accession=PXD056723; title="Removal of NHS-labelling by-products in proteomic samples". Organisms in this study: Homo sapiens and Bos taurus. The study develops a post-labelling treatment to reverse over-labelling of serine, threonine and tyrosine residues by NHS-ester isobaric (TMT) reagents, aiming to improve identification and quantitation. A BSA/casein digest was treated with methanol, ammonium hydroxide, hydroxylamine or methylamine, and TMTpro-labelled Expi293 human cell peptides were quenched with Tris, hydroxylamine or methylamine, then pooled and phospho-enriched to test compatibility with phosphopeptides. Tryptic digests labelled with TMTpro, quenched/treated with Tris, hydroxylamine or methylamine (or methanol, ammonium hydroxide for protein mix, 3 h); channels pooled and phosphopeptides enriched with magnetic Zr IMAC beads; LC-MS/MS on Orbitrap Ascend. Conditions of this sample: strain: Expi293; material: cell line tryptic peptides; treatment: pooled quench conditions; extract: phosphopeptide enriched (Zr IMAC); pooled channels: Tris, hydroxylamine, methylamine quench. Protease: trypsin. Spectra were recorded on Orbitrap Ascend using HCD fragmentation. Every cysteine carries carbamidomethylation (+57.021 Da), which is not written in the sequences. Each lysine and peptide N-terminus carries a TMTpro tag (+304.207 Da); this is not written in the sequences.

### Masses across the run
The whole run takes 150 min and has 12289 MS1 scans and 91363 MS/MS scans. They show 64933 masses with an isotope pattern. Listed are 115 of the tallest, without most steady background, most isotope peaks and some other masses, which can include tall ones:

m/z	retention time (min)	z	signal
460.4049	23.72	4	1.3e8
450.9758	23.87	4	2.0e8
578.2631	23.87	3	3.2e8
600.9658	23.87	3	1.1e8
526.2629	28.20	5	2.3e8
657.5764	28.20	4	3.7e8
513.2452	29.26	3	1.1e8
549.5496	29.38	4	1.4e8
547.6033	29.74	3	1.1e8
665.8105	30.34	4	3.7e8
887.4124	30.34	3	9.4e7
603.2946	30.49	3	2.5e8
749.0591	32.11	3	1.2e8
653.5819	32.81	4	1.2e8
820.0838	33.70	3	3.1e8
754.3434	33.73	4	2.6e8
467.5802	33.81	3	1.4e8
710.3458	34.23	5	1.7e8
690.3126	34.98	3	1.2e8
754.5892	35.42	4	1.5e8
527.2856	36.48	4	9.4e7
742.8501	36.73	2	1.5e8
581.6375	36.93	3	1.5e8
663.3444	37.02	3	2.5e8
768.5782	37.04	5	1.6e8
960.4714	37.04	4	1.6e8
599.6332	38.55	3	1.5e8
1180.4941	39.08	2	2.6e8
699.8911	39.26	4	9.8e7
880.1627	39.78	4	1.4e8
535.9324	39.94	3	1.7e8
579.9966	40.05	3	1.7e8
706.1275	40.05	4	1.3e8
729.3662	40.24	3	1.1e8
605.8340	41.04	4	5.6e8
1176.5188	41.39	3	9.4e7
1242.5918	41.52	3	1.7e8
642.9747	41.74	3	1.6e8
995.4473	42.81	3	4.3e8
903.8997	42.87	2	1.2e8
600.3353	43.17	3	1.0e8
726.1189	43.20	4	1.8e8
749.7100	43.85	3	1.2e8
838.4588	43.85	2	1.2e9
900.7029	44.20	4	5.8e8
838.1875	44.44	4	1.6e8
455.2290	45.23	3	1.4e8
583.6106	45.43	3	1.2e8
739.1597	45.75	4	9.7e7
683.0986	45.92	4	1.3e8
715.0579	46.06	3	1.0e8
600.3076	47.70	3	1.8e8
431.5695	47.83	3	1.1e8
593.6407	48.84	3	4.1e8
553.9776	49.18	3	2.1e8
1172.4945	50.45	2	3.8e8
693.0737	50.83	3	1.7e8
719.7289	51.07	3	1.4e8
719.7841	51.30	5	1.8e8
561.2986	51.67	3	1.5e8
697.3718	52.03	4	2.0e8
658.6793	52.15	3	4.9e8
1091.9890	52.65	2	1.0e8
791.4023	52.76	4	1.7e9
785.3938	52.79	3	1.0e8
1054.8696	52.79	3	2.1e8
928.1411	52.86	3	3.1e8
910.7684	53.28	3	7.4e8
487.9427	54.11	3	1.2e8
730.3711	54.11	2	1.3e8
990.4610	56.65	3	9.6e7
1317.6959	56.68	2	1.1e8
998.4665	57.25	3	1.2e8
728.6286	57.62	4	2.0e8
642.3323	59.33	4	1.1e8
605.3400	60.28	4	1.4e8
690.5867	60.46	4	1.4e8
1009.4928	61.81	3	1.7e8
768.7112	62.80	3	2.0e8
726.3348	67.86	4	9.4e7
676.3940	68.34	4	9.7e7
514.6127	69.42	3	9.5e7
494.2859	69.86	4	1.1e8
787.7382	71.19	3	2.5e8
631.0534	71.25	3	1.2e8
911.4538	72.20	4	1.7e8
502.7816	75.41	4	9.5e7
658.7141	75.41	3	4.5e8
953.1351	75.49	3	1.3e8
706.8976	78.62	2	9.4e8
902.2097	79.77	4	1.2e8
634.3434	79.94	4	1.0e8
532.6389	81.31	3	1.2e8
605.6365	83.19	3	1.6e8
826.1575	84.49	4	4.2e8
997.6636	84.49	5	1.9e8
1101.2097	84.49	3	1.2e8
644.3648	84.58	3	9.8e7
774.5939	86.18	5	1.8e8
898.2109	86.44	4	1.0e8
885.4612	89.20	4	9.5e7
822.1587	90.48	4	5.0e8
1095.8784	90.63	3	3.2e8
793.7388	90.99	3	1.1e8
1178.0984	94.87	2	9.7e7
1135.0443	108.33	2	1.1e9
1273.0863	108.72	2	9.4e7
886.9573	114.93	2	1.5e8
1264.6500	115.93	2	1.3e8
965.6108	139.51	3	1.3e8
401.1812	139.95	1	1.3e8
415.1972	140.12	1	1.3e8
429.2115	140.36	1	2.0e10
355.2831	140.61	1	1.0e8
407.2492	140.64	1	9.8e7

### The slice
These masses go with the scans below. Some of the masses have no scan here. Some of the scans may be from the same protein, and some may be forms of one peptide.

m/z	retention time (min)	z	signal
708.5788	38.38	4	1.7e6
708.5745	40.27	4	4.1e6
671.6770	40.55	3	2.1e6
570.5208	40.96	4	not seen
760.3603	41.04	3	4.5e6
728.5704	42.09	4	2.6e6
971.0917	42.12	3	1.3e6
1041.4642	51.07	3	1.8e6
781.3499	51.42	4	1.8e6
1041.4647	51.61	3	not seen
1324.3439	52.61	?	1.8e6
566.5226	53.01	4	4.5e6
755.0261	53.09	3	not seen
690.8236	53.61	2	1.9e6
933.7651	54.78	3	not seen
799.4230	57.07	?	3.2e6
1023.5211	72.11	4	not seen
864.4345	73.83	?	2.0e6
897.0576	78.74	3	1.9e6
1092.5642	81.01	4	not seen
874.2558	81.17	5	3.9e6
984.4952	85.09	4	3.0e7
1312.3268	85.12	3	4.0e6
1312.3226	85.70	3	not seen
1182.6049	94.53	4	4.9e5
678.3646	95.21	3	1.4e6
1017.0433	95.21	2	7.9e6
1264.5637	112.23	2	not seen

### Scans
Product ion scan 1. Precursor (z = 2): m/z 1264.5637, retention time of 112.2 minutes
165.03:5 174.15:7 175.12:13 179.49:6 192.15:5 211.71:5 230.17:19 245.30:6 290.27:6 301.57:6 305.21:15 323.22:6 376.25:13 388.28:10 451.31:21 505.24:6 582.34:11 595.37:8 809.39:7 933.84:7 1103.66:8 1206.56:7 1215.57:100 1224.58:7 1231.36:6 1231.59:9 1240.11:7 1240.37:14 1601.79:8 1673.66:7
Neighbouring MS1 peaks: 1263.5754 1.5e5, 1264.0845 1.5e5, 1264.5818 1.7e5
Fragment ions: no assignments
Candidates, best first: no confident match

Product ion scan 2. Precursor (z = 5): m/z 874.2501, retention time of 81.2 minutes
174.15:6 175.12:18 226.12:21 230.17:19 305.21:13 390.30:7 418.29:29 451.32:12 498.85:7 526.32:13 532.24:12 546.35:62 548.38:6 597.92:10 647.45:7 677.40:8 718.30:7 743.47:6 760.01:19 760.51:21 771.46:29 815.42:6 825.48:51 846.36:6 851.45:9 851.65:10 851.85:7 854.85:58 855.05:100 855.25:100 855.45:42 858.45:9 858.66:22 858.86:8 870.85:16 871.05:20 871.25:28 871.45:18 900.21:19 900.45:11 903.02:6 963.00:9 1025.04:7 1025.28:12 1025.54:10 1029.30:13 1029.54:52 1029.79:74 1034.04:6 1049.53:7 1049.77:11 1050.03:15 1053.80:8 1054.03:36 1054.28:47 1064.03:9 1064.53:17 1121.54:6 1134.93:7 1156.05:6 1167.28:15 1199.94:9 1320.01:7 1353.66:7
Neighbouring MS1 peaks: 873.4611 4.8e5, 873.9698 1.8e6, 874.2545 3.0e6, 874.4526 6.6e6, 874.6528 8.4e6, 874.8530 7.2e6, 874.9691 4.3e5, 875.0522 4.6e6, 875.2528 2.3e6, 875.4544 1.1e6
Fragment ions: 451.32 [y(1)], 498.85 [y(3)++], 548.38 [y(4)++], 597.92 [y(5)++], 647.45 [y(6)++], 760.01 [y(8)++], 418.29 [b(1)], 546.35 [b(2)], 771.46 [b(4)], 390.30 [a(1)], 743.47 [a(4)], 870.85 [parent-NH3^5], 305.21 [whole tag], 760.51 [y(8)++ 13C], 871.05 [parent-NH3^5 13C], 871.25 [parent-NH3^5 13C2], 871.45 [parent-NH3^5 13C3]
Candidates, best first:
1. IQPQPPDEDGDHS[Phospho]DKEDEQPQVVVLKK (0.90)
From: Uncharacterized protein KIAA1143 (KIAA1143, Q96AT1)

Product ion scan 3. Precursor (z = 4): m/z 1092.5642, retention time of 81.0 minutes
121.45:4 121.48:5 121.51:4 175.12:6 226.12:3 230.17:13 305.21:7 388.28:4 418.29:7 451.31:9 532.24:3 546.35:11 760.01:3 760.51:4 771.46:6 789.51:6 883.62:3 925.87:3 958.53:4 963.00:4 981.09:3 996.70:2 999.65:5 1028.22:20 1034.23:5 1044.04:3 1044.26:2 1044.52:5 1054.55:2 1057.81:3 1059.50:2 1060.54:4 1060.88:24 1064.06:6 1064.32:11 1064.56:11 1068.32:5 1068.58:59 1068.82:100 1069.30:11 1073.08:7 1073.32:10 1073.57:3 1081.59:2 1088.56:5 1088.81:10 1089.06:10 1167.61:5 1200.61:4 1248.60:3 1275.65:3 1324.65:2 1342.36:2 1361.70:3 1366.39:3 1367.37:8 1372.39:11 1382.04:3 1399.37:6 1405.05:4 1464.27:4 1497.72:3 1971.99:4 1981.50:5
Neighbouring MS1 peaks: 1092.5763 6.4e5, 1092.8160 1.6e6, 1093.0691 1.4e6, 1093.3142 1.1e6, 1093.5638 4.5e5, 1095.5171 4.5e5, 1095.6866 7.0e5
Same neutral mass as scan 2, at another charge and at about the same time. Recurring here: scan 2's b(1), b(2), b(4), y(1) and y(8)++.
Fragment ions: 451.31 [y(1)], 883.62 [y(2)], 996.70 [y(3)], 760.01 [y(8)++], 418.29 [b(1)], 546.35 [b(2)], 771.46 [b(4)], 1324.65 [b(9)], 305.21 [whole tag], 760.51 [y(8)++ 13C]
Candidates, best first:
1. IQPQPPDEDGDHS[Phospho]DKEDEQPQVVVLKK (0.90)
From: Uncharacterized protein KIAA1143 (KIAA1143, Q96AT1)

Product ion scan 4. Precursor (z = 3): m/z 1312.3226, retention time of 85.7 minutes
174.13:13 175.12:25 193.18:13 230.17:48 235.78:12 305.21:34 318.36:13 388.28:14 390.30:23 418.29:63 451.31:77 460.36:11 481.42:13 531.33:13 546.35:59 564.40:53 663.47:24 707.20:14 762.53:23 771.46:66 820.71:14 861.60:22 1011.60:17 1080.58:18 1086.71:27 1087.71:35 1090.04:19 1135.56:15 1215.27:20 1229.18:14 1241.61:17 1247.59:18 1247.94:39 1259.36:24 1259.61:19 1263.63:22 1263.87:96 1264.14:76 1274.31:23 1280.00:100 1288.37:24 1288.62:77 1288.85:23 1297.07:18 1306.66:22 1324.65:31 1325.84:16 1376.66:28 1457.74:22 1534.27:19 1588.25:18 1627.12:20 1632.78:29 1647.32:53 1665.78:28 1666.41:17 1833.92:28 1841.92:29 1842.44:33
Relative to scan 2, the neutral mass is about 432.27 Da lighter. Shared peaks include that scan's b(1), b(2), b(4) and y(1).
Fragment ions: 451.31 [y(1)], 564.40 [y(2)], 663.47 [y(3)], 762.53 [y(4)], 861.60 [y(5)], 1086.71 [y(7)], 418.29 [b(1)], 546.35 [b(2)], 771.46 [b(4)], 1080.58 [b(7)], 1324.65 [b(9)], 1247.59 [b(17)-H3PO4++], 390.30 [a(1)], 1306.66 [parent-NH3+++], 305.21 [whole tag], 1087.71 [y(7) 13C]
Candidates, best first:
1. IQPQPPDEDGDHS[Phospho]DKEDEQPQVVVLK (0.99)
From: Uncharacterized protein KIAA1143 (KIAA1143, Q96AT1)

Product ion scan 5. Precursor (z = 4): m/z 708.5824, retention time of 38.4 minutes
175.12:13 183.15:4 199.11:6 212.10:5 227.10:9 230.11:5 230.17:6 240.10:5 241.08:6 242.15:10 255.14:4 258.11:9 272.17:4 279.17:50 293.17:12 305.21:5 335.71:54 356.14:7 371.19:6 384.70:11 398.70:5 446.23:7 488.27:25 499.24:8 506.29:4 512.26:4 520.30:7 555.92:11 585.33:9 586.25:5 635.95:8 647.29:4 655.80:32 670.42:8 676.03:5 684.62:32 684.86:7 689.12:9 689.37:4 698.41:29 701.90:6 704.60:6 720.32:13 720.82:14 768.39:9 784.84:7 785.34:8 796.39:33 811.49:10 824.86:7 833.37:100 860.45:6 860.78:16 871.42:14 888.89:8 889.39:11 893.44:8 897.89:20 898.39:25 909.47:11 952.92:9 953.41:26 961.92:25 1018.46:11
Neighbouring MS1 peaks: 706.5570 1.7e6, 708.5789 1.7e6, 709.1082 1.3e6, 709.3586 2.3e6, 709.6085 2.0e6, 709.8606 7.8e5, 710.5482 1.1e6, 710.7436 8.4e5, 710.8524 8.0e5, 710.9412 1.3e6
Fragment ions: 175.12 [y(1)], 272.17 [y(2)], 446.23 [y(4)], 499.24 [y(8)++], 655.80 [y(11)++], 720.32 [y(12)++], 784.84 [y(13)++], 833.37 [y(14)++], 555.92 [y(14)+++], 897.89 [y(15)++], 961.92 [y(16)++], 1018.46 [y(17)++], 586.25 [b(3)], 796.39 [b(5)], 909.47 [b(6)], 255.14 [y(2)-NH3], 647.29 [y(11)-NH3++], 824.86 [y(14)-NH3++], 888.89 [y(15)-H2O++], 889.39 [y(15)-NH3++], 952.92 [y(16)-H2O++], 953.41 [y(16)-NH3++], 488.27 [b(3)-H3PO4], 585.33 [b(4)-H3PO4], 698.41 [b(5)-H3PO4], 811.49 [b(6)-H3PO4], 768.39 [a(5)], 199.11 [int(EP-CO)], 227.10 [int(EP)], 230.11 [int(QE-CO)], 240.10 [int(QE-H2O)], 242.15 [int(IQ)], 258.11 [int(QE)], 356.14 [int(EPE)], 371.19 [int(IQE)], 305.21 [whole tag], 720.82 [y(12)++ 13C], 785.34 [y(13)++ 13C], 898.39 [y(15)++ 13C]
Candidates, best first:
1. GGS[Phospho]PIIQEPEEPSEHREESSPR (0.99)
From: Ankyrin-2 (ANK2, Q01484)

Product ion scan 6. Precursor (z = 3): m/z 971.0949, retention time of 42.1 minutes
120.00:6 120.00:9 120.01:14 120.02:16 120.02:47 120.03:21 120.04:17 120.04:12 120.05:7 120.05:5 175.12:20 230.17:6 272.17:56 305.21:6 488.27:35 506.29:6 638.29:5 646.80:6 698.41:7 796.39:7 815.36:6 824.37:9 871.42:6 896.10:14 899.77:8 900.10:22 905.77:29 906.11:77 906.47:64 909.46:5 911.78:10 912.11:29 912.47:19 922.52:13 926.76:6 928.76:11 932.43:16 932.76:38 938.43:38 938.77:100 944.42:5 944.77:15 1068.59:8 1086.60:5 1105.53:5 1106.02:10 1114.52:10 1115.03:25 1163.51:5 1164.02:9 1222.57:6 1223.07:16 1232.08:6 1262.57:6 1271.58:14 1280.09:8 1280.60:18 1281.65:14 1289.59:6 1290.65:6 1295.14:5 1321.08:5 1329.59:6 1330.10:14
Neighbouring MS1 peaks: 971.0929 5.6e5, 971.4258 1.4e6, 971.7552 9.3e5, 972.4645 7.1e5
Compared with scan 5, the neutral mass is about 79.96 Da heavier. Recurring here: that scan's b(5), b(6), y(1) and y(2).
Fragment ions: 175.12 [y(1)], 272.17 [y(2)], 1163.51 [y(19)++], 796.39 [b(5)], 909.46 [b(6)], 646.80 [y(11)-H3PO4++], 824.37 [y(14)-H3PO4++], 1114.52 [y(19)-H3PO4++], 488.27 [b(3)-H3PO4], 698.41 [b(5)-H3PO4], 1068.59 [b(8)-H3PO4], 938.43 [parent-H3PO4+++], 305.21 [whole tag], 938.77 [parent-H3PO4+++ 13C], 1115.03 [y(19)-H3PO4++ 13C]
Candidates, best first:
1. GGS[Phospho]PIIQEPEEPSEHREESS[Phospho]PR (0.70)
2. GGS[Phospho]PIIQEPEEPS[Phospho]EHREESSPR (0.10)
3. GGS[Phospho]PIIQEPEEPSEHREES[Phospho]SPR (0.05)
Same sequence; the site is what is uncertain.
From: Ankyrin-2 (ANK2, Q01484)

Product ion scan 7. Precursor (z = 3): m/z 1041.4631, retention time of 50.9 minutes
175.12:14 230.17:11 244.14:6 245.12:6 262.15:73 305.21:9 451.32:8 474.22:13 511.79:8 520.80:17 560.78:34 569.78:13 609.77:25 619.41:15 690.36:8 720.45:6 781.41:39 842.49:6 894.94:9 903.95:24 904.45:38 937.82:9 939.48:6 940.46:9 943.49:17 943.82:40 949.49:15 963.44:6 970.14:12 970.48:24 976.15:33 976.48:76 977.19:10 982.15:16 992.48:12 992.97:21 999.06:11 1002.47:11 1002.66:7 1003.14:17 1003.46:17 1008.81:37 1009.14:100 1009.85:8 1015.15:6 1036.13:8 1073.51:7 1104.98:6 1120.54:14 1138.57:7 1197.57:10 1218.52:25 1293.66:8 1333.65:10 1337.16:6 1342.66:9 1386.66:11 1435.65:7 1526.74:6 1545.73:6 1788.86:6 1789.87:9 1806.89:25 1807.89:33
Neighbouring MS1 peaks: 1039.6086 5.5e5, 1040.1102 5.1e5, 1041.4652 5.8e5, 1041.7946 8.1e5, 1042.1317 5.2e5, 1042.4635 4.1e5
Fragment ions: 175.12 [y(1)], 262.15 [y(2)], 474.22 [y(4)], 781.41 [y(7)], 939.48 [y(9)], 1197.57 [y(12)], 1806.89 [y(19)], 903.95 [y(19)++], 244.14 [y(2)-H2O], 245.12 [y(2)-NH3], 1788.86 [y(19)-H2O], 1789.87 [y(19)-NH3], 894.94 [y(19)-H2O++], 940.46 [b(5)-H3PO4], 1218.52 [b(7)-H3PO4], 609.77 [b(7)-H3PO4++], 1008.81 [parent-H3PO4+++], 305.21 [whole tag], 904.45 [y(19)++ 13C], 1009.14 [parent-H3PO4+++ 13C], 1807.89 [y(19) 13C]
Candidates, best first:
1. S[Phospho]RSRS[Phospho]PT[Phospho]PPSSAGLGSNSAPPIPDSR (0.45)
2. SRS[Phospho]RS[Phospho]PT[Phospho]PPSSAGLGSNSAPPIPDSR (0.30)
3. S[Phospho]RS[Phospho]RSPT[Phospho]PPSSAGLGSNSAPPIPDSR (0.10)
Same sequence; the site is what is uncertain.
From: Calcium homeostasis endoplasmic reticulum protein (CHERP, Q8IWX8)

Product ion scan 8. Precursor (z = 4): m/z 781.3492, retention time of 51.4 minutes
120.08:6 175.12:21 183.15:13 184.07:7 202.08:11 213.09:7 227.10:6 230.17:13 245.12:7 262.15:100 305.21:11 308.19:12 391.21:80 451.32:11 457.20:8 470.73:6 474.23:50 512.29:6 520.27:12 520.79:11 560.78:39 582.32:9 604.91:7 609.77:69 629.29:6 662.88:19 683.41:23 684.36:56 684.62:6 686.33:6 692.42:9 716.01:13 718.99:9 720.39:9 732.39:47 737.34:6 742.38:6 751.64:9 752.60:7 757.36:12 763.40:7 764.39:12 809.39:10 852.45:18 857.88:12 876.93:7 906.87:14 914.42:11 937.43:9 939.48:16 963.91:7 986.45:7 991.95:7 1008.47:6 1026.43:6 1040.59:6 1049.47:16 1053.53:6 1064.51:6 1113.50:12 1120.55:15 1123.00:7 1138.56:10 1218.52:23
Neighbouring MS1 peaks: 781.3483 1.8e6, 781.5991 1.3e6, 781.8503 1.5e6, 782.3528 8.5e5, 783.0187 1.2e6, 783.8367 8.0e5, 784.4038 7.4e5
Fragment ions: 175.12 [y(1)], 262.15 [y(2)], 474.23 [y(4)], 684.36 [y(6)], 391.21 [y(7)++], 852.45 [y(8)], 939.48 [y(9)], 1053.53 [y(10)], 906.87 [b(13)++], 604.91 [b(13)+++], 245.12 [y(2)-NH3], 457.20 [y(4)-NH3], 763.40 [y(7)-H2O], 764.39 [y(7)-NH3], 470.73 [b(5)-H3PO4++], 1218.52 [b(7)-H3PO4], 609.77 [b(7)-H3PO4++], 857.88 [b(13)-H3PO4++], 914.42 [b(14)-H3PO4++], 986.45 [b(16)-H3PO4++], 1026.43 [b(16)-H2O++], 184.07 [int(SN-H2O)], 202.08 [int(SN)], 213.09 [int(PD)], 308.19 [int(PPI)], 520.27 [int(PPIPD)], 305.21 [whole tag]
Candidates, best first:
1. SRS[Phospho]RS[Phospho]PT[Phospho]PPSSAGLGSNSAPPIPDSR (0.35)
2. S[Phospho]RSRS[Phospho]PT[Phospho]PPSSAGLGSNSAPPIPDSR (0.35)
3. S[Phospho]RS[Phospho]RSPT[Phospho]PPSSAGLGSNSAPPIPDSR (0.10)
4. S[Phospho]RS[Phospho]RS[Phospho]PTPPSSAGLGSNSAPPIPDSR (0.05)
Same sequence; the site is what is uncertain.
From: Calcium homeostasis endoplasmic reticulum protein (CHERP, Q8IWX8)

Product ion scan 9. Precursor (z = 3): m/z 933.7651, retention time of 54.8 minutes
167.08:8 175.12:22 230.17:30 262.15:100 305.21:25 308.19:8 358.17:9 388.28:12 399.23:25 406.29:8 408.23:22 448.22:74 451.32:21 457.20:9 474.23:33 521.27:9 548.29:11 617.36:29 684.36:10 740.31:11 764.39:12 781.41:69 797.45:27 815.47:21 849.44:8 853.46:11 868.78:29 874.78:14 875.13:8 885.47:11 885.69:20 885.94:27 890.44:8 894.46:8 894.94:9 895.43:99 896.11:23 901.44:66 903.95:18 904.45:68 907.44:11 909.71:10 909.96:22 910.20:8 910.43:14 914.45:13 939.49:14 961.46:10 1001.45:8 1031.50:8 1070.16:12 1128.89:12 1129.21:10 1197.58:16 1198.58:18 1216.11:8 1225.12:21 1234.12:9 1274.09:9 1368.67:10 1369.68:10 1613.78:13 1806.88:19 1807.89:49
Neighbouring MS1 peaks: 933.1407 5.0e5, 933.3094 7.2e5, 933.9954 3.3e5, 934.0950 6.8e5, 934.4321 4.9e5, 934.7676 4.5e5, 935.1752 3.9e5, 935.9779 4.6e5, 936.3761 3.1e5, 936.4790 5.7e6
Fragment ions: 175.12 [y(1)], 262.15 [y(2)], 474.23 [y(4)], 684.36 [y(6)], 781.41 [y(7)], 939.49 [y(9)], 1197.58 [y(12)], 1806.88 [y(19)], 903.95 [y(19)++], 358.17 [b(3)++], 457.20 [y(4)-NH3], 764.39 [y(7)-NH3], 894.94 [y(19)-H2O++], 617.36 [b(3)-H3PO4], 895.43 [b(5)-H3PO4], 448.22 [b(5)-H3PO4++], 308.19 [int(PPI)], 305.21 [whole tag], 1198.58 [y(12) 13C]
Candidates, best first:
1. SRS[Phospho]PT[Phospho]PPSSAGLGSNSAPPIPDSR (0.45)
2. S[Phospho]RSPT[Phospho]PPSSAGLGSNSAPPIPDSR (0.20)
3. SRS[Phospho]PTPPSS[Phospho]AGLGSNSAPPIPDSR (0.10)
4. SRS[Phospho]PTPPS[Phospho]SAGLGSNSAPPIPDSR (0.10)
Same sequence; the site is what is uncertain.
From: Calcium homeostasis endoplasmic reticulum protein (CHERP, Q8IWX8), if the peptide is right

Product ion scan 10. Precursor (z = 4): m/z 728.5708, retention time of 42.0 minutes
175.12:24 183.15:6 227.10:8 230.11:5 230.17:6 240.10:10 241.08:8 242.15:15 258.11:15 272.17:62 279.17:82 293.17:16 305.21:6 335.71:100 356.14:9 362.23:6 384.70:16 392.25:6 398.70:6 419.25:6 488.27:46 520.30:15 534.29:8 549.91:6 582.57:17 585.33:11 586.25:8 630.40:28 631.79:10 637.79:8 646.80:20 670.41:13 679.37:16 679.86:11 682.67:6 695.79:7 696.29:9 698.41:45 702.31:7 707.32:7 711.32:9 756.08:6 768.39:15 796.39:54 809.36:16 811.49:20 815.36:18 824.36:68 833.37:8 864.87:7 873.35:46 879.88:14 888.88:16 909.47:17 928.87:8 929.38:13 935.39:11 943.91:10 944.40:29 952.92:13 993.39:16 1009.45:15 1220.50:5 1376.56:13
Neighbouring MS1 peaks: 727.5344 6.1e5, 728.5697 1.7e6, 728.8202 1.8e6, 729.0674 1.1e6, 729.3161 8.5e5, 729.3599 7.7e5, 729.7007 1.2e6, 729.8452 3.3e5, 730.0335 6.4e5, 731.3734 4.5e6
Against scan 5, the neutral mass is about 79.95 Da heavier. Recurring here: scan 5's b(3), b(5), b(6), y(1) and y(2). Shifted by that mass, divided by the ion's charge: scan 5's y(11)++ to 695.79, y(14)++ to 873.35, y(14)+++ to 582.57.
Fragment ions: 175.12 [y(1)], 272.17 [y(2)], 695.79 [y(11)++], 873.35 [y(14)++], 582.57 [y(14)+++], 362.23 [b(1)], 419.25 [b(2)], 586.25 [b(3)], 796.39 [b(5)], 909.47 [b(6)], 646.80 [y(11)-H3PO4++], 711.32 [y(12)-H3PO4++], 824.36 [y(14)-H3PO4++], 888.88 [y(15)-H3PO4++], 928.87 [y(15)-H2O++], 952.92 [y(16)-H3PO4++], 993.39 [y(16)-NH3++], 1009.45 [y(17)-H3PO4++], 488.27 [b(3)-H3PO4], 585.33 [b(4)-H3PO4], 698.41 [b(5)-H3PO4], 811.49 [b(6)-H3PO4], 768.39 [a(5)], 227.10 [int(EP)], 230.11 [int(QE-CO)], 240.10 [int(QE-H2O)], 242.15 [int(IQ)], 258.11 [int(QE)], 356.14 [int(EPE)], 305.21 [whole tag], 696.29 [y(11)++ 13C]
Candidates, best first:
1. GGS[Phospho]PIIQEPEEPSEHREESS[Phospho]PR (0.75)
2. GGS[Phospho]PIIQEPEEPSEHREES[Phospho]SPR (0.10)
3. GGS[Phospho]PIIQEPEEPS[Phospho]EHREESSPR (0.10)
Same sequence; the site is what is uncertain.
From: Ankyrin-2 (ANK2, Q01484)

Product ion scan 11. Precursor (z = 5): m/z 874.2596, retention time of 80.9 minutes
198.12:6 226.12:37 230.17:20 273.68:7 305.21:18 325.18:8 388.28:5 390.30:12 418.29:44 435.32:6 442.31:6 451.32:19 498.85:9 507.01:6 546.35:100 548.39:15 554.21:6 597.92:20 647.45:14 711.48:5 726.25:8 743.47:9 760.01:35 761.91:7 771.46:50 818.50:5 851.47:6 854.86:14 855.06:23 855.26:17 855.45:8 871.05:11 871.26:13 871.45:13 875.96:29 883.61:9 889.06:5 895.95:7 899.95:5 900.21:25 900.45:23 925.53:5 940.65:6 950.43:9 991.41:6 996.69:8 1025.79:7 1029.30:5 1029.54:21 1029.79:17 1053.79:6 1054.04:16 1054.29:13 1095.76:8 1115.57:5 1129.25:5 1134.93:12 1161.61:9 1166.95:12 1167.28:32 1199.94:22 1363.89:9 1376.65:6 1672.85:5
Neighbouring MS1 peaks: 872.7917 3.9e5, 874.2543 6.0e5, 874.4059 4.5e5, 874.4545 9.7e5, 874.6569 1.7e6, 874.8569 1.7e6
Same neutral mass as scan 3, at another charge and at about the same time. Shared peaks include that scan's b(1), b(2), b(4), y(1), y(2), y(3) and y(8)++.
Fragment ions: 451.32 [y(1)], 883.61 [y(2)], 442.31 [y(2)++], 996.69 [y(3)], 498.85 [y(3)++], 1095.76 [y(4)], 548.39 [y(4)++], 597.92 [y(5)++], 647.45 [y(6)++], 711.48 [y(7)++], 760.01 [y(8)++], 507.01 [y(8)+++], 418.29 [b(1)], 546.35 [b(2)], 771.46 [b(4)], 950.43 [b(19)+++], 390.30 [a(1)], 743.47 [a(4)], 198.12 [int(QP-CO)], 226.12 [int(QP)], 325.18 [int(PQV)], 554.21 [int(PPDED)], 305.21 [whole tag]
Candidates, best first:
1. IQPQPPDEDGDHS[Phospho]DKEDEQPQVVVLKK (0.99)
From: Uncharacterized protein KIAA1143 (KIAA1143, Q96AT1)

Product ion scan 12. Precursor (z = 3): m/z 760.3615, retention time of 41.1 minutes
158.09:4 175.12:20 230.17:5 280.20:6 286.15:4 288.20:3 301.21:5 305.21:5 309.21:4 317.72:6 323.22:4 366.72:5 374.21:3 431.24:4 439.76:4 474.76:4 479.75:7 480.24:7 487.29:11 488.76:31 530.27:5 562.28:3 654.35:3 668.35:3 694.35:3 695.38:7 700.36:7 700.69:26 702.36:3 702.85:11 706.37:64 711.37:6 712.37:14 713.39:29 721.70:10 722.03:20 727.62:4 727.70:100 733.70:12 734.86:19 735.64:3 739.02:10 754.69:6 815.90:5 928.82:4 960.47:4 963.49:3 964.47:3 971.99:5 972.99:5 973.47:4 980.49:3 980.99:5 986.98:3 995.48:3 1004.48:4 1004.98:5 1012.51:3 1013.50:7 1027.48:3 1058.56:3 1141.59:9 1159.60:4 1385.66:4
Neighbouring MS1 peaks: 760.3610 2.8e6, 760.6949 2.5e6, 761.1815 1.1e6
Fragment ions: 175.12 [y(1)], 374.21 [y(3)], 487.29 [y(4)], 713.39 [y(6)], 309.21 [b(2)++], 366.72 [b(3)++], 431.24 [b(4)++], 488.76 [b(5)++], 562.28 [b(6)++], 158.09 [y(1)-NH3], 286.15 [y(2)-NH3], 695.38 [y(6)-H2O], 1058.56 [y(9)-H3PO4], 479.75 [b(5)-H2O++], 480.24 [b(5)-NH3++], 734.86 [b(9)-H3PO4++], 727.70 [parent-H3PO4+++], 739.02 [parent-CH4SO+++], 754.69 [parent-NH3+++], 305.21 [whole tag]
Candidates, best first:
1. RRDEDM[Oxidation]LYS[Phospho]PELAQR (0.99)
From: WW domain-binding protein 11 (WBP11, Q9Y2W2)

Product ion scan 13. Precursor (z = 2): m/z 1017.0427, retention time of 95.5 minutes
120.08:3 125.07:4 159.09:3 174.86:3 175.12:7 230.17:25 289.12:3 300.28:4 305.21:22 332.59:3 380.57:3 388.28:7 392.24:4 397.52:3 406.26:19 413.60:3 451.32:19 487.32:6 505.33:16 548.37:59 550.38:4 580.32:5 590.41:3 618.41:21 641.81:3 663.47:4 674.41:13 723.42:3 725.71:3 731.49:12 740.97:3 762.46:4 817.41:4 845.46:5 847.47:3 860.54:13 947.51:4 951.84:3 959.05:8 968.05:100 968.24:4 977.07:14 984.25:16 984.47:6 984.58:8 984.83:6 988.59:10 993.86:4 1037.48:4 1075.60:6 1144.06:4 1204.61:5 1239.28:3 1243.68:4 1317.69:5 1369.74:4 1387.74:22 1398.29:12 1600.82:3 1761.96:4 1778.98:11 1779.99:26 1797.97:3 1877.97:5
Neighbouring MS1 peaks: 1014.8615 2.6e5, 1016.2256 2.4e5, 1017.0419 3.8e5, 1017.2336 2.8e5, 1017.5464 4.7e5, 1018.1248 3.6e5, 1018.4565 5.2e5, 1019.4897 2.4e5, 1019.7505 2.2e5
Fragment ions: 451.32 [y(1)], 548.37 [y(2)], 406.26 [b(1)], 505.33 [b(2)], 618.41 [b(3)], 731.49 [b(4)], 860.54 [b(5)], 988.59 [b(6)], 674.41 [y(4)-H3PO4], 947.51 [y(6)-H3PO4], 1204.61 [y(8)-H3PO4], 1317.69 [y(9)-H3PO4], 487.32 [b(2)-H2O], 1243.68 [b(8)-H2O], 1387.74 [b(10)-H3PO4], 590.41 [a(3)], 968.05 [parent-H3PO4++], 159.09 [imm W], 305.21 [whole tag]
Candidates, best first:
1. TVIIEQSWGS[Phospho]PK (0.98)
From: 60 kDa heat shock protein, mitochondrial (HSPD1, P10809)

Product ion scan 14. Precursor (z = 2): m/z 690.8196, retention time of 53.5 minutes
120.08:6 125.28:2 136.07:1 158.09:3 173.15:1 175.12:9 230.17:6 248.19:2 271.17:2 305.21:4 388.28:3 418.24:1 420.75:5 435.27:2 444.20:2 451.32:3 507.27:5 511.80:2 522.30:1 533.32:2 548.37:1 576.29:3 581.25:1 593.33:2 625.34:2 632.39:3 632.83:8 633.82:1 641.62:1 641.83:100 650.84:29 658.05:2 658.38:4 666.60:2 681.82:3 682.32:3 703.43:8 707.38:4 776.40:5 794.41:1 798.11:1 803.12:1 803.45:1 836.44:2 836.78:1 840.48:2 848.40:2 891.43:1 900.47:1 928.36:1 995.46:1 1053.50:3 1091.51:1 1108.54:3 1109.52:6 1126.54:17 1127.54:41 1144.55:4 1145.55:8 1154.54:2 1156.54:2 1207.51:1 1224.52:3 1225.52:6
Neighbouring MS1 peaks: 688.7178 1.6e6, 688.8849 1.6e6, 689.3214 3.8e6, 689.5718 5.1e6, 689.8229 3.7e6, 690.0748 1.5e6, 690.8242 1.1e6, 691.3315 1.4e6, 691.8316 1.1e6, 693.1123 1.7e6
Fragment ions: 175.12 [y(1)], 435.27 [y(3)], 522.30 [y(4)], 593.33 [y(5)], 707.38 [y(6)], 507.27 [b(2)], 158.09 [y(1)-NH3], 271.17 [y(2)-NH3], 418.24 [y(3)-NH3], 776.40 [y(7)-H3PO4], 891.43 [y(8)-H3PO4], 576.29 [b(3)-H3PO4], 848.40 [b(6)-H3PO4], 928.36 [b(6)-H2O], 995.46 [b(7)-H3PO4], 1108.54 [b(8)-H3PO4], 641.83 [parent-H3PO4++], 681.82 [parent-H2O++], 682.32 [parent-NH3++], 120.08 [imm F], 305.21 [whole tag]
Candidates, best first:
1. SDS[Phospho]NASFLR (0.95)
From: Ankyrin-2 (ANK2, Q01484)

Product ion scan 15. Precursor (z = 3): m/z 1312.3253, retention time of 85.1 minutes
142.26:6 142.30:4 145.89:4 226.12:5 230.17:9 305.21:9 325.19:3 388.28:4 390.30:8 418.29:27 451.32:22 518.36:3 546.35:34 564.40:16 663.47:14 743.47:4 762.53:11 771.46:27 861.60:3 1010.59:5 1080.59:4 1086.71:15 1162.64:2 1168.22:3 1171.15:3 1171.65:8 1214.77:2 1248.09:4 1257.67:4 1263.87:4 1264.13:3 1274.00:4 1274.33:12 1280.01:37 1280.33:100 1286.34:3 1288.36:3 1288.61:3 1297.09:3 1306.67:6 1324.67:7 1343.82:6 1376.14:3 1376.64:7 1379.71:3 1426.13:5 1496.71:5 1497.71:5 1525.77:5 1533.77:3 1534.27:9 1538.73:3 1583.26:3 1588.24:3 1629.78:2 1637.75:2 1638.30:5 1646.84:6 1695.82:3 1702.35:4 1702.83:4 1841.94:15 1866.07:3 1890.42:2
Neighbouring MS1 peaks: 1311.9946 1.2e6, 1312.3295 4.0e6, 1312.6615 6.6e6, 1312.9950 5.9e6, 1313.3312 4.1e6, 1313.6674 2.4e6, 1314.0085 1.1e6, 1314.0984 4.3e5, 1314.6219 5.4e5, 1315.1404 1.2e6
Same precursor as scan 4. The peaks in common include that scan's b(7), b(9), y(1), y(2), y(3), y(4), y(5) and y(7).
Fragment ions: 451.32 [y(1)], 564.40 [y(2)], 663.47 [y(3)], 762.53 [y(4)], 861.60 [y(5)], 1086.71 [y(7)], 1214.77 [y(8)], 1343.82 [y(9)], 1010.59 [y(12)++], 418.29 [b(1)], 546.35 [b(2)], 771.46 [b(4)], 1080.59 [b(7)], 1324.67 [b(9)], 1496.71 [b(11)], 1171.15 [y(15)-H3PO4++], 1533.77 [y(22)-H3PO4++], 1376.14 [b(19)-H3PO4++], 390.30 [a(1)], 518.36 [a(2)], 743.47 [a(4)], 226.12 [int(QP)], 325.19 [int(PQV)], 305.21 [whole tag], 1171.65 [y(15)-H3PO4++ 13C], 1376.64 [b(19)-H3PO4++ 13C], 1497.71 [b(11) 13C], 1534.27 [y(22)-H3PO4++ 13C]
Candidates, best first:
1. IQPQPPDEDGDHS[Phospho]DKEDEQPQVVVLK (0.99)
From: Uncharacterized protein KIAA1143 (KIAA1143, Q96AT1)

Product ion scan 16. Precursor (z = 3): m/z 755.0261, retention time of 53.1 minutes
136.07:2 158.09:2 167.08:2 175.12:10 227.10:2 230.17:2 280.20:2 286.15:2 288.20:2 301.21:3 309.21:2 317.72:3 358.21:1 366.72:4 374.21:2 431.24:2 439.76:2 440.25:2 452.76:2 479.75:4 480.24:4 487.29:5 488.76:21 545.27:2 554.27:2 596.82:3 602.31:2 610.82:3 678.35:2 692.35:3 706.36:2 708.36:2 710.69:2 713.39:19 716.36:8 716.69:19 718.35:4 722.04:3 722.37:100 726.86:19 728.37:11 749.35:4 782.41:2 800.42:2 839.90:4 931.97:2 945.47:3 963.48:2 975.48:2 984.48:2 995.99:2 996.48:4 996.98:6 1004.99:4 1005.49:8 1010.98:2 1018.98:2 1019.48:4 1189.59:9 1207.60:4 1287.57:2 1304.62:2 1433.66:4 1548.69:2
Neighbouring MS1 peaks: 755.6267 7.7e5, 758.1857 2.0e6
Relative to scan 12, the neutral mass is about 16.01 Da lighter. The peaks in common include that scan's b(2)++, b(3)++, b(4)++, b(5)++, y(1), y(3), y(4) and y(6). Moved by the same mass, divided by the ion's charge: that scan's b(6)++ to 554.27.
Fragment ions: 175.12 [y(1)], 374.21 [y(3)], 487.29 [y(4)], 713.39 [y(6)], 1287.57 [y(10)], 309.21 [b(2)++], 366.72 [b(3)++], 431.24 [b(4)++], 488.76 [b(5)++], 554.27 [b(6)++], 610.82 [b(7)++], 692.35 [b(8)++], 158.09 [y(1)-NH3], 286.15 [y(2)-NH3], 782.41 [y(7)-H3PO4], 945.47 [y(8)-H3PO4], 1189.59 [y(10)-H3PO4], 1304.62 [y(11)-H3PO4], 1433.66 [y(12)-H3PO4], 1548.69 [y(13)-H3PO4], 358.21 [b(3)-NH3++], 479.75 [b(5)-H2O++], 480.24 [b(5)-NH3++], 545.27 [b(6)-H2O++], 602.31 [b(7)-NH3++], 726.86 [b(9)-H3PO4++], 839.90 [b(11)-H3PO4++], 931.97 [b(13)-H3PO4++], 995.99 [b(14)-H3PO4++], 722.37 [parent-H3PO4+++], 749.35 [parent-NH3+++], 227.10 [int(PE)], 136.07 [imm Y]
Candidates, best first:
1. RRDEDMLYS[Phospho]PELAQR (0.99)
From: WW domain-binding protein 11 (WBP11, Q9Y2W2)

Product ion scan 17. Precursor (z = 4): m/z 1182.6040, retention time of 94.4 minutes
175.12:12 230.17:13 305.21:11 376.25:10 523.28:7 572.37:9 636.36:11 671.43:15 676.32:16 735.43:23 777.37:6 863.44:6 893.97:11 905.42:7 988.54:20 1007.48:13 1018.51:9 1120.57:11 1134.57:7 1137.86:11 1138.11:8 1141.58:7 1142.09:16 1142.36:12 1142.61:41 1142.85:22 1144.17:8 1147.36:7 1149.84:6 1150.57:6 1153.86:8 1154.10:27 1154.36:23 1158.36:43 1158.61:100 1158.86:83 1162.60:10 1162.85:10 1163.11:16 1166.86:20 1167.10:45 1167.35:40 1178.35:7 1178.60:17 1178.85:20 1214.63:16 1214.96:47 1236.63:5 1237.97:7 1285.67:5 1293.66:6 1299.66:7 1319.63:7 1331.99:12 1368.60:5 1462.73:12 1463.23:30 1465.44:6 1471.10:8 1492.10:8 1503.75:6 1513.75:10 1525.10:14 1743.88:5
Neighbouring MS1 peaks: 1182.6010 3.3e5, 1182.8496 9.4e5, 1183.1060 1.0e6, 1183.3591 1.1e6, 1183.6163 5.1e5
Fragment ions: 175.12 [y(1)], 676.32 [y(6)], 777.37 [y(7)], 905.42 [y(8)], 1018.51 [y(9)], 1141.58 [y(17)++], 1462.73 [y(23)++], 1214.63 [y(27)+++], 376.25 [b(1)], 523.28 [b(2)], 636.36 [b(3)], 735.43 [b(4)], 572.37 [b(3)-CH4SO], 671.43 [b(4)-CH4SO], 988.54 [b(7)-H3PO4], 1120.57 [b(15)-H2O++], 1178.35 [parent-NH3++++], 305.21 [whole tag], 1142.09 [y(17)++ 13C], 1178.60 [parent-NH3++++ 13C], 1178.85 [parent-NH3++++ 13C2], 1214.96 [y(27)+++ 13C], 1463.23 [y(23)++ 13C]
Candidates, best first:
1. AM[Oxidation]IVPSS[Phospho]PSKTPEEVSTPAEEEKLYLQTPTSSER (0.60)
2. AM[Oxidation]IVPS[Phospho]SPSKTPEEVSTPAEEEKLYLQTPTSSER (0.20)
Same sequence; the site is what is uncertain.
From: Ankyrin-2 (ANK2, Q01484), if the peptide is right

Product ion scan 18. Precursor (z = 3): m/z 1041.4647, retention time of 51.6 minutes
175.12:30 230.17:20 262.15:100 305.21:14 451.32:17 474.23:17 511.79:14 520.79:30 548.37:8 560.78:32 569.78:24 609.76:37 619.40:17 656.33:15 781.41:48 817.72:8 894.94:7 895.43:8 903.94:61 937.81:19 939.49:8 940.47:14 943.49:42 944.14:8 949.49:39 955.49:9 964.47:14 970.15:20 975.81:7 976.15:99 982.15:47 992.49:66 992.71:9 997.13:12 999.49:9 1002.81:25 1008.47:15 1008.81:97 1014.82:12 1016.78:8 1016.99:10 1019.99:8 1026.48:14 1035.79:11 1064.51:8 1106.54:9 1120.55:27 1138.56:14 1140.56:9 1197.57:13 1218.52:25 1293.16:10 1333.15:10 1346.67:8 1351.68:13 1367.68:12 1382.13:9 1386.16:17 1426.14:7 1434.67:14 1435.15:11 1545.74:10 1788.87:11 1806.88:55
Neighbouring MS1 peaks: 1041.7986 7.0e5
Fragment ions: 175.12 [y(1)], 262.15 [y(2)], 474.23 [y(4)], 781.41 [y(7)], 939.49 [y(9)], 1140.56 [y(11)], 1197.57 [y(12)], 1367.68 [y(14)], 1806.88 [y(19)], 903.94 [y(19)++], 1788.87 [y(19)-H2O], 894.94 [y(19)-H2O++], 895.43 [y(19)-NH3++], 940.47 [b(5)-H3PO4], 1218.52 [b(7)-H3PO4], 609.76 [b(7)-H3PO4++], 1382.13 [b(24)-H3PO4++], 1008.81 [parent-H3PO4+++], 1035.79 [parent-NH3+++], 305.21 [whole tag]
Candidates, best first:
1. S[Phospho]RSRS[Phospho]PT[Phospho]PPSSAGLGSNSAPPIPDSR (0.45)
2. SRS[Phospho]RS[Phospho]PT[Phospho]PPSSAGLGSNSAPPIPDSR (0.20)
3. S[Phospho]RS[Phospho]RSPT[Phospho]PPSSAGLGSNSAPPIPDSR (0.10)
Same sequence; the site is what is uncertain.
From: Calcium homeostasis endoplasmic reticulum protein (CHERP, Q8IWX8), if the peptide is right

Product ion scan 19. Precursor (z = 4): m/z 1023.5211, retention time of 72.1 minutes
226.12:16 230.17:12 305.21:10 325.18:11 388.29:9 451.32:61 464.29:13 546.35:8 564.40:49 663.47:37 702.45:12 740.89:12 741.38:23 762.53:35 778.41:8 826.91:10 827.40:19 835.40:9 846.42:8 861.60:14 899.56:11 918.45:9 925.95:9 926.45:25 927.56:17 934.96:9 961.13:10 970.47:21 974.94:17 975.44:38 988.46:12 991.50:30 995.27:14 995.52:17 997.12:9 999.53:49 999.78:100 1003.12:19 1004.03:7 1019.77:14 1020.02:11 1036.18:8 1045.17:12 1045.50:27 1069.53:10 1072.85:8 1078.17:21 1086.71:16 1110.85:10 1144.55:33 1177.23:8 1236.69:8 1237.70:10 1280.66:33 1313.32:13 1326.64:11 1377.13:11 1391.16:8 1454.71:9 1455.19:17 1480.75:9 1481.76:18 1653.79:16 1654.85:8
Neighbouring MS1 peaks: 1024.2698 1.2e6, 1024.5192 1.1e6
Compared with scan 15, this peptide measures about 156.10 Da heavier. Recurring here: that scan's y(1), y(2), y(3), y(4), y(5) and y(7). Shifted by that mass: scan 15's b(2) to 702.45 (b(3) here), b(4) to 927.56 (b(5) here), b(7) to 1236.69 (b(8) here), b(9) to 1480.75 (b(10) here).
Fragment ions: 451.32 [y(1)], 564.40 [y(2)], 663.47 [y(3)], 762.53 [y(4)], 861.60 [y(5)], 1086.71 [y(7)], 702.45 [b(3)], 927.56 [b(5)], 464.29 [b(5)++], 1236.69 [b(8)], 1480.75 [b(10)], 740.89 [b(10)++], 826.91 [b(12)++], 835.40 [b(16)+++], 899.56 [a(5)], 325.18 [int(PQV)], 305.21 [whole tag], 1237.70 [b(8) 13C]
Candidates, best first:
1. RIQPQPPDEDGDHS[Phospho]DKEDEQPQVVVLK (0.90)
From: Uncharacterized protein KIAA1143 (KIAA1143, Q96AT1)

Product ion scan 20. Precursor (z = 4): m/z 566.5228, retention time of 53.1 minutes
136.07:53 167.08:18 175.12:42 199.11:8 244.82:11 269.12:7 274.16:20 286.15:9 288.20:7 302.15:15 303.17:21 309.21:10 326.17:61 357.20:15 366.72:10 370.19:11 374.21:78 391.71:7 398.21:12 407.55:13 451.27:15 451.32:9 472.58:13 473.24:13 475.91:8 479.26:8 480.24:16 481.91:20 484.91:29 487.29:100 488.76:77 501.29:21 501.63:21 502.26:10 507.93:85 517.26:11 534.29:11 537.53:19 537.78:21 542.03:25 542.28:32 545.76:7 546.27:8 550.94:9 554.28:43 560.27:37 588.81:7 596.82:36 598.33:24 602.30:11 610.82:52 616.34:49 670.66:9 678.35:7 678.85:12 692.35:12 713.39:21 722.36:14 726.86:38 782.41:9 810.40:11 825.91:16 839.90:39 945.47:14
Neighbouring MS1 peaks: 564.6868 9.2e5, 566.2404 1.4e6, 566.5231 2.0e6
The same neutral mass as scan 16, at another charge and at about the same time. Recurring here: scan 16's b(5)++, b(6)++, b(7)++, b(8)++, y(1), y(3), y(4) and y(6).
Fragment ions: 175.12 [y(1)], 303.17 [y(2)], 374.21 [y(3)], 487.29 [y(4)], 616.34 [y(5)], 713.39 [y(6)], 357.20 [y(6)++], 309.21 [b(2)++], 366.72 [b(3)++], 244.82 [b(3)+++], 488.76 [b(5)++], 326.17 [b(5)+++], 554.28 [b(6)++], 610.82 [b(7)++], 407.55 [b(7)+++], 692.35 [b(8)++], 286.15 [y(2)-NH3], 598.33 [y(5)-H2O], 782.41 [y(7)-H3PO4], 391.71 [y(7)-H3PO4++], 945.47 [y(8)-H3PO4], 473.24 [y(8)-H3PO4++], 480.24 [b(5)-NH3++], 545.76 [b(6)-NH3++], 602.30 [b(7)-NH3++], 726.86 [b(9)-H3PO4++], 839.90 [b(11)-H3PO4++], 542.03 [parent-H3PO4++++], 136.07 [imm Y], 542.28 [parent-H3PO4++++ 13C], 546.27 [b(6)-NH3++ 13C]
Candidates, best first:
1. RRDEDMLYS[Phospho]PELAQR (0.99)
From: WW domain-binding protein 11 (WBP11, Q9Y2W2)

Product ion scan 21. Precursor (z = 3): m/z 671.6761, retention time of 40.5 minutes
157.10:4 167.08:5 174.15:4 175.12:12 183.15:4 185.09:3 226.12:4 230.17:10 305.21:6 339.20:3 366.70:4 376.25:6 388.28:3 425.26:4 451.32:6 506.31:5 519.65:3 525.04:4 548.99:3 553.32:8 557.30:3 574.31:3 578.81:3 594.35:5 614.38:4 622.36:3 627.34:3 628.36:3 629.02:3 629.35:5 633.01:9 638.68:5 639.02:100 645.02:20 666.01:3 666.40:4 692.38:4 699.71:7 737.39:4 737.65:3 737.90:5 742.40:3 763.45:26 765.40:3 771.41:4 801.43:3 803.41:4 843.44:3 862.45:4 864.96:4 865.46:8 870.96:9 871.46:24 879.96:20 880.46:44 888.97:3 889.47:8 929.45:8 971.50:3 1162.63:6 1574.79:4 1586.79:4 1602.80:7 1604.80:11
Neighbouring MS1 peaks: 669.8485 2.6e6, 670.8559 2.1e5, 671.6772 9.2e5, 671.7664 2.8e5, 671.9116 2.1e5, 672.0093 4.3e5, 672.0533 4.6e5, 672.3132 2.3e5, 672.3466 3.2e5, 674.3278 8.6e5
Fragment ions: 451.32 [y(1)], 614.38 [y(2)], 506.31 [y(5)++], 692.38 [y(8)++], 376.25 [b(1)], 639.02 [parent-H3PO4+++], 666.01 [parent-NH3+++], 305.21 [whole tag]
Candidates, best first:
1. AS[Phospho]SENERLQYK (0.50)
2. ASS[Phospho]ENERLQYK (0.45)
Same sequence; the site is what is uncertain.
From: UV radiation resistance-associated gene protein (UVRAG, Q9P2Y5)

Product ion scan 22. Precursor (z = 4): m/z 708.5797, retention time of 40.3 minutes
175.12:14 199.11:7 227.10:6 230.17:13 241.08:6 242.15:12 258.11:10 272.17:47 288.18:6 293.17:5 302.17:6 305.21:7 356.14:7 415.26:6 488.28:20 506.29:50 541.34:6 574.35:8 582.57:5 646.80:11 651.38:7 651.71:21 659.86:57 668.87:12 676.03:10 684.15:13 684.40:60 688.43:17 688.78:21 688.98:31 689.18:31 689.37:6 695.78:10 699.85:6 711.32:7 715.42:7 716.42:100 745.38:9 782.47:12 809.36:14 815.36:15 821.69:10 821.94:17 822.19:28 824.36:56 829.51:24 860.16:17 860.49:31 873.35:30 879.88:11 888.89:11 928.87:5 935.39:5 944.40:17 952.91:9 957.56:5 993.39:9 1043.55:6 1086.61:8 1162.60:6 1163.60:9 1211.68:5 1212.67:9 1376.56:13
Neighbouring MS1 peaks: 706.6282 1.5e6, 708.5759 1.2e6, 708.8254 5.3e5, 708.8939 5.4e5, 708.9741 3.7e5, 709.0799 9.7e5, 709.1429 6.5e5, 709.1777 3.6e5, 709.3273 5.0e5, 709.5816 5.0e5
Fragment ions: 175.12 [y(1)], 272.17 [y(2)], 695.78 [y(11)++], 873.35 [y(14)++], 582.57 [y(14)+++], 506.29 [b(3)], 716.42 [b(5)], 829.51 [b(6)], 957.56 [b(7)], 1086.61 [b(8)], 646.80 [y(11)-H3PO4++], 711.32 [y(12)-H3PO4++], 824.36 [y(14)-H3PO4++], 888.89 [y(15)-H3PO4++], 928.87 [y(15)-H2O++], 952.91 [y(16)-H3PO4++], 993.39 [y(16)-NH3++], 488.28 [b(3)-H2O], 688.43 [a(5)], 356.14 [int(EPE)], 305.21 [whole tag]
Candidates, best first:
1. GGSPIIQEPEEPSEHREESS[Phospho]PR (0.75)
2. GGSPIIQEPEEPSEHREES[Phospho]SPR (0.10)
3. GGSPIIQEPEEPS[Phospho]EHREESSPR (0.05)
Same sequence; the site is what is uncertain.
From: Ankyrin-2 (ANK2, Q01484)

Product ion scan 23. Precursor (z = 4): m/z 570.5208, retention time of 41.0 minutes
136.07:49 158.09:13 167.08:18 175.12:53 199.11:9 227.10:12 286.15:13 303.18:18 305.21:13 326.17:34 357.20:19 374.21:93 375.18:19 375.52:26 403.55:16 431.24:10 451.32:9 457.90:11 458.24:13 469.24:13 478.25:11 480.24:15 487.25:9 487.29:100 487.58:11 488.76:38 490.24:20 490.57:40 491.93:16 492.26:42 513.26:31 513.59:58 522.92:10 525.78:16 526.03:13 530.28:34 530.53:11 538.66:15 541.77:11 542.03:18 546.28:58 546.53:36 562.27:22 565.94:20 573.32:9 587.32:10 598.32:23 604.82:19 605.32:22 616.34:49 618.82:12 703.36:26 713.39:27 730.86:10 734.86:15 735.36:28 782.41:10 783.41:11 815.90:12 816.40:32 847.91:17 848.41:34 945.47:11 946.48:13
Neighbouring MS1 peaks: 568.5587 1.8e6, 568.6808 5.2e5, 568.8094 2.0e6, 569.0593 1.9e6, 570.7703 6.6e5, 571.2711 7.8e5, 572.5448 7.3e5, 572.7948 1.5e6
The same neutral mass as scan 12, at another charge and at about the same time. Shared peaks include that scan's b(4)++, b(5)++, b(6)++, y(1), y(3), y(4) and y(6).
Fragment ions: 175.12 [y(1)], 303.18 [y(2)], 374.21 [y(3)], 487.29 [y(4)], 616.34 [y(5)], 713.39 [y(6)], 357.20 [y(6)++], 431.24 [b(4)++], 488.76 [b(5)++], 326.17 [b(5)+++], 562.27 [b(6)++], 375.18 [b(6)+++], 618.82 [b(7)++], 158.09 [y(1)-NH3], 286.15 [y(2)-NH3], 598.32 [y(5)-H2O], 782.41 [y(7)-H3PO4], 945.47 [y(8)-H3PO4], 480.24 [b(5)-NH3++], 734.86 [b(9)-H3PO4++], 847.91 [b(11)-H3PO4++], 199.11 [int(PE-CO)], 227.10 [int(PE)], 136.07 [imm Y], 305.21 [whole tag], 375.52 [b(6)+++ 13C], 783.41 [y(7)-H3PO4 13C], 848.41 [b(11)-H3PO4++ 13C], 946.48 [y(8)-H3PO4 13C]
Candidates, best first:
1. RRDEDM[Oxidation]LYS[Phospho]PELAQR (0.99)
From: WW domain-binding protein 11 (WBP11, Q9Y2W2)

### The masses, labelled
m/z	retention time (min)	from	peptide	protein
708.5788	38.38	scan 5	GGS[Phospho]PIIQEPEEPSEHREESSPR	ANK2
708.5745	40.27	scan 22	GGSPIIQEPEEPSEHREESS[Phospho]PR (site uncertain)	ANK2
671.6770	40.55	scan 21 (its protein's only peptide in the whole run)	AS[Phospho]SENERLQYK (site uncertain)	UVRAG (rests on one peptide)
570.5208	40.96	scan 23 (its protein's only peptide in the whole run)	RRDEDM[Oxidation]LYS[Phospho]PELAQR	WBP11 (rests on one peptide)
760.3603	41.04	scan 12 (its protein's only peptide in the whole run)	RRDEDM[Oxidation]LYS[Phospho]PELAQR	WBP11 (rests on one peptide)
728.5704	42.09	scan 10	GGS[Phospho]PIIQEPEEPSEHREESS[Phospho]PR (site uncertain)	ANK2
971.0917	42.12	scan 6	GGS[Phospho]PIIQEPEEPSEHREESS[Phospho]PR (site uncertain)	ANK2
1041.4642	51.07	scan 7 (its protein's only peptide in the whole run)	S[Phospho]RSRS[Phospho]PT[Phospho]PPSSAGLGSNSAPPIPDSR (site uncertain)	CHERP (rests on one peptide)
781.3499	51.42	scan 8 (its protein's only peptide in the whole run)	SRS[Phospho]RS[Phospho]PT[Phospho]PPSSAGLGSNSAPPIPDSR (site uncertain)	CHERP (rests on one peptide)
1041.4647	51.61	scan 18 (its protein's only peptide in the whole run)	S[Phospho]RSRS[Phospho]PT[Phospho]PPSSAGLGSNSAPPIPDSR (only a guess)	CHERP, if the peptide is right (rests on one peptide)
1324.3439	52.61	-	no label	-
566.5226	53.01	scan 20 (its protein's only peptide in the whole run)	RRDEDMLYS[Phospho]PELAQR	WBP11 (rests on one peptide)
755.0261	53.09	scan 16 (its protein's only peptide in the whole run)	RRDEDMLYS[Phospho]PELAQR	WBP11 (rests on one peptide)
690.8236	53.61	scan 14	SDS[Phospho]NASFLR	ANK2
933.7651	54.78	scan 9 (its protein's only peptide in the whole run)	SRS[Phospho]PT[Phospho]PPSSAGLGSNSAPPIPDSR (only a guess)	CHERP, if the peptide is right (rests on one peptide)
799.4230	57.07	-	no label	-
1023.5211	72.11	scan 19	RIQPQPPDEDGDHS[Phospho]DKEDEQPQVVVLK	KIAA1143
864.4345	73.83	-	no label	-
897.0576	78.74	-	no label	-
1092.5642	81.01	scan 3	IQPQPPDEDGDHS[Phospho]DKEDEQPQVVVLKK	KIAA1143
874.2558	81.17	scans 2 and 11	IQPQPPDEDGDHS[Phospho]DKEDEQPQVVVLKK	KIAA1143
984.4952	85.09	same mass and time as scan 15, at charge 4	IQPQPPDEDGDHS[Phospho]DKEDEQPQVVVLK	KIAA1143
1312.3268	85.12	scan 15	IQPQPPDEDGDHS[Phospho]DKEDEQPQVVVLK	KIAA1143
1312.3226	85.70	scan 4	IQPQPPDEDGDHS[Phospho]DKEDEQPQVVVLK	KIAA1143
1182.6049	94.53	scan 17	AM[Oxidation]IVPSS[Phospho]PSKTPEEVSTPAEEEKLYLQTPTSSER (uncertain)	ANK2, if the peptide is right
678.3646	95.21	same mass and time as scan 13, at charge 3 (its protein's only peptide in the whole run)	TVIIEQSWGS[Phospho]PK	HSPD1 (rests on one peptide)
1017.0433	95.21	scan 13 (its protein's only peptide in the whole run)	TVIIEQSWGS[Phospho]PK	HSPD1 (rests on one peptide)
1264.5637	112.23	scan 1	no label	-

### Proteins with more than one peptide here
- Scans 2, 3, 4, 11, 15 and 19: 3 peptides of Uncharacterized protein KIAA1143 (KIAA1143, Q96AT1). These scans cover residues 37-64 of its 154 residues.
- Scans 5, 6, 10, 14 and 22: 2 peptides of Ankyrin-2 (ANK2, Q01484). These scans cover residues 29-37 and 3821-3842 of its 3957 residues. Scan 17 may belong here too.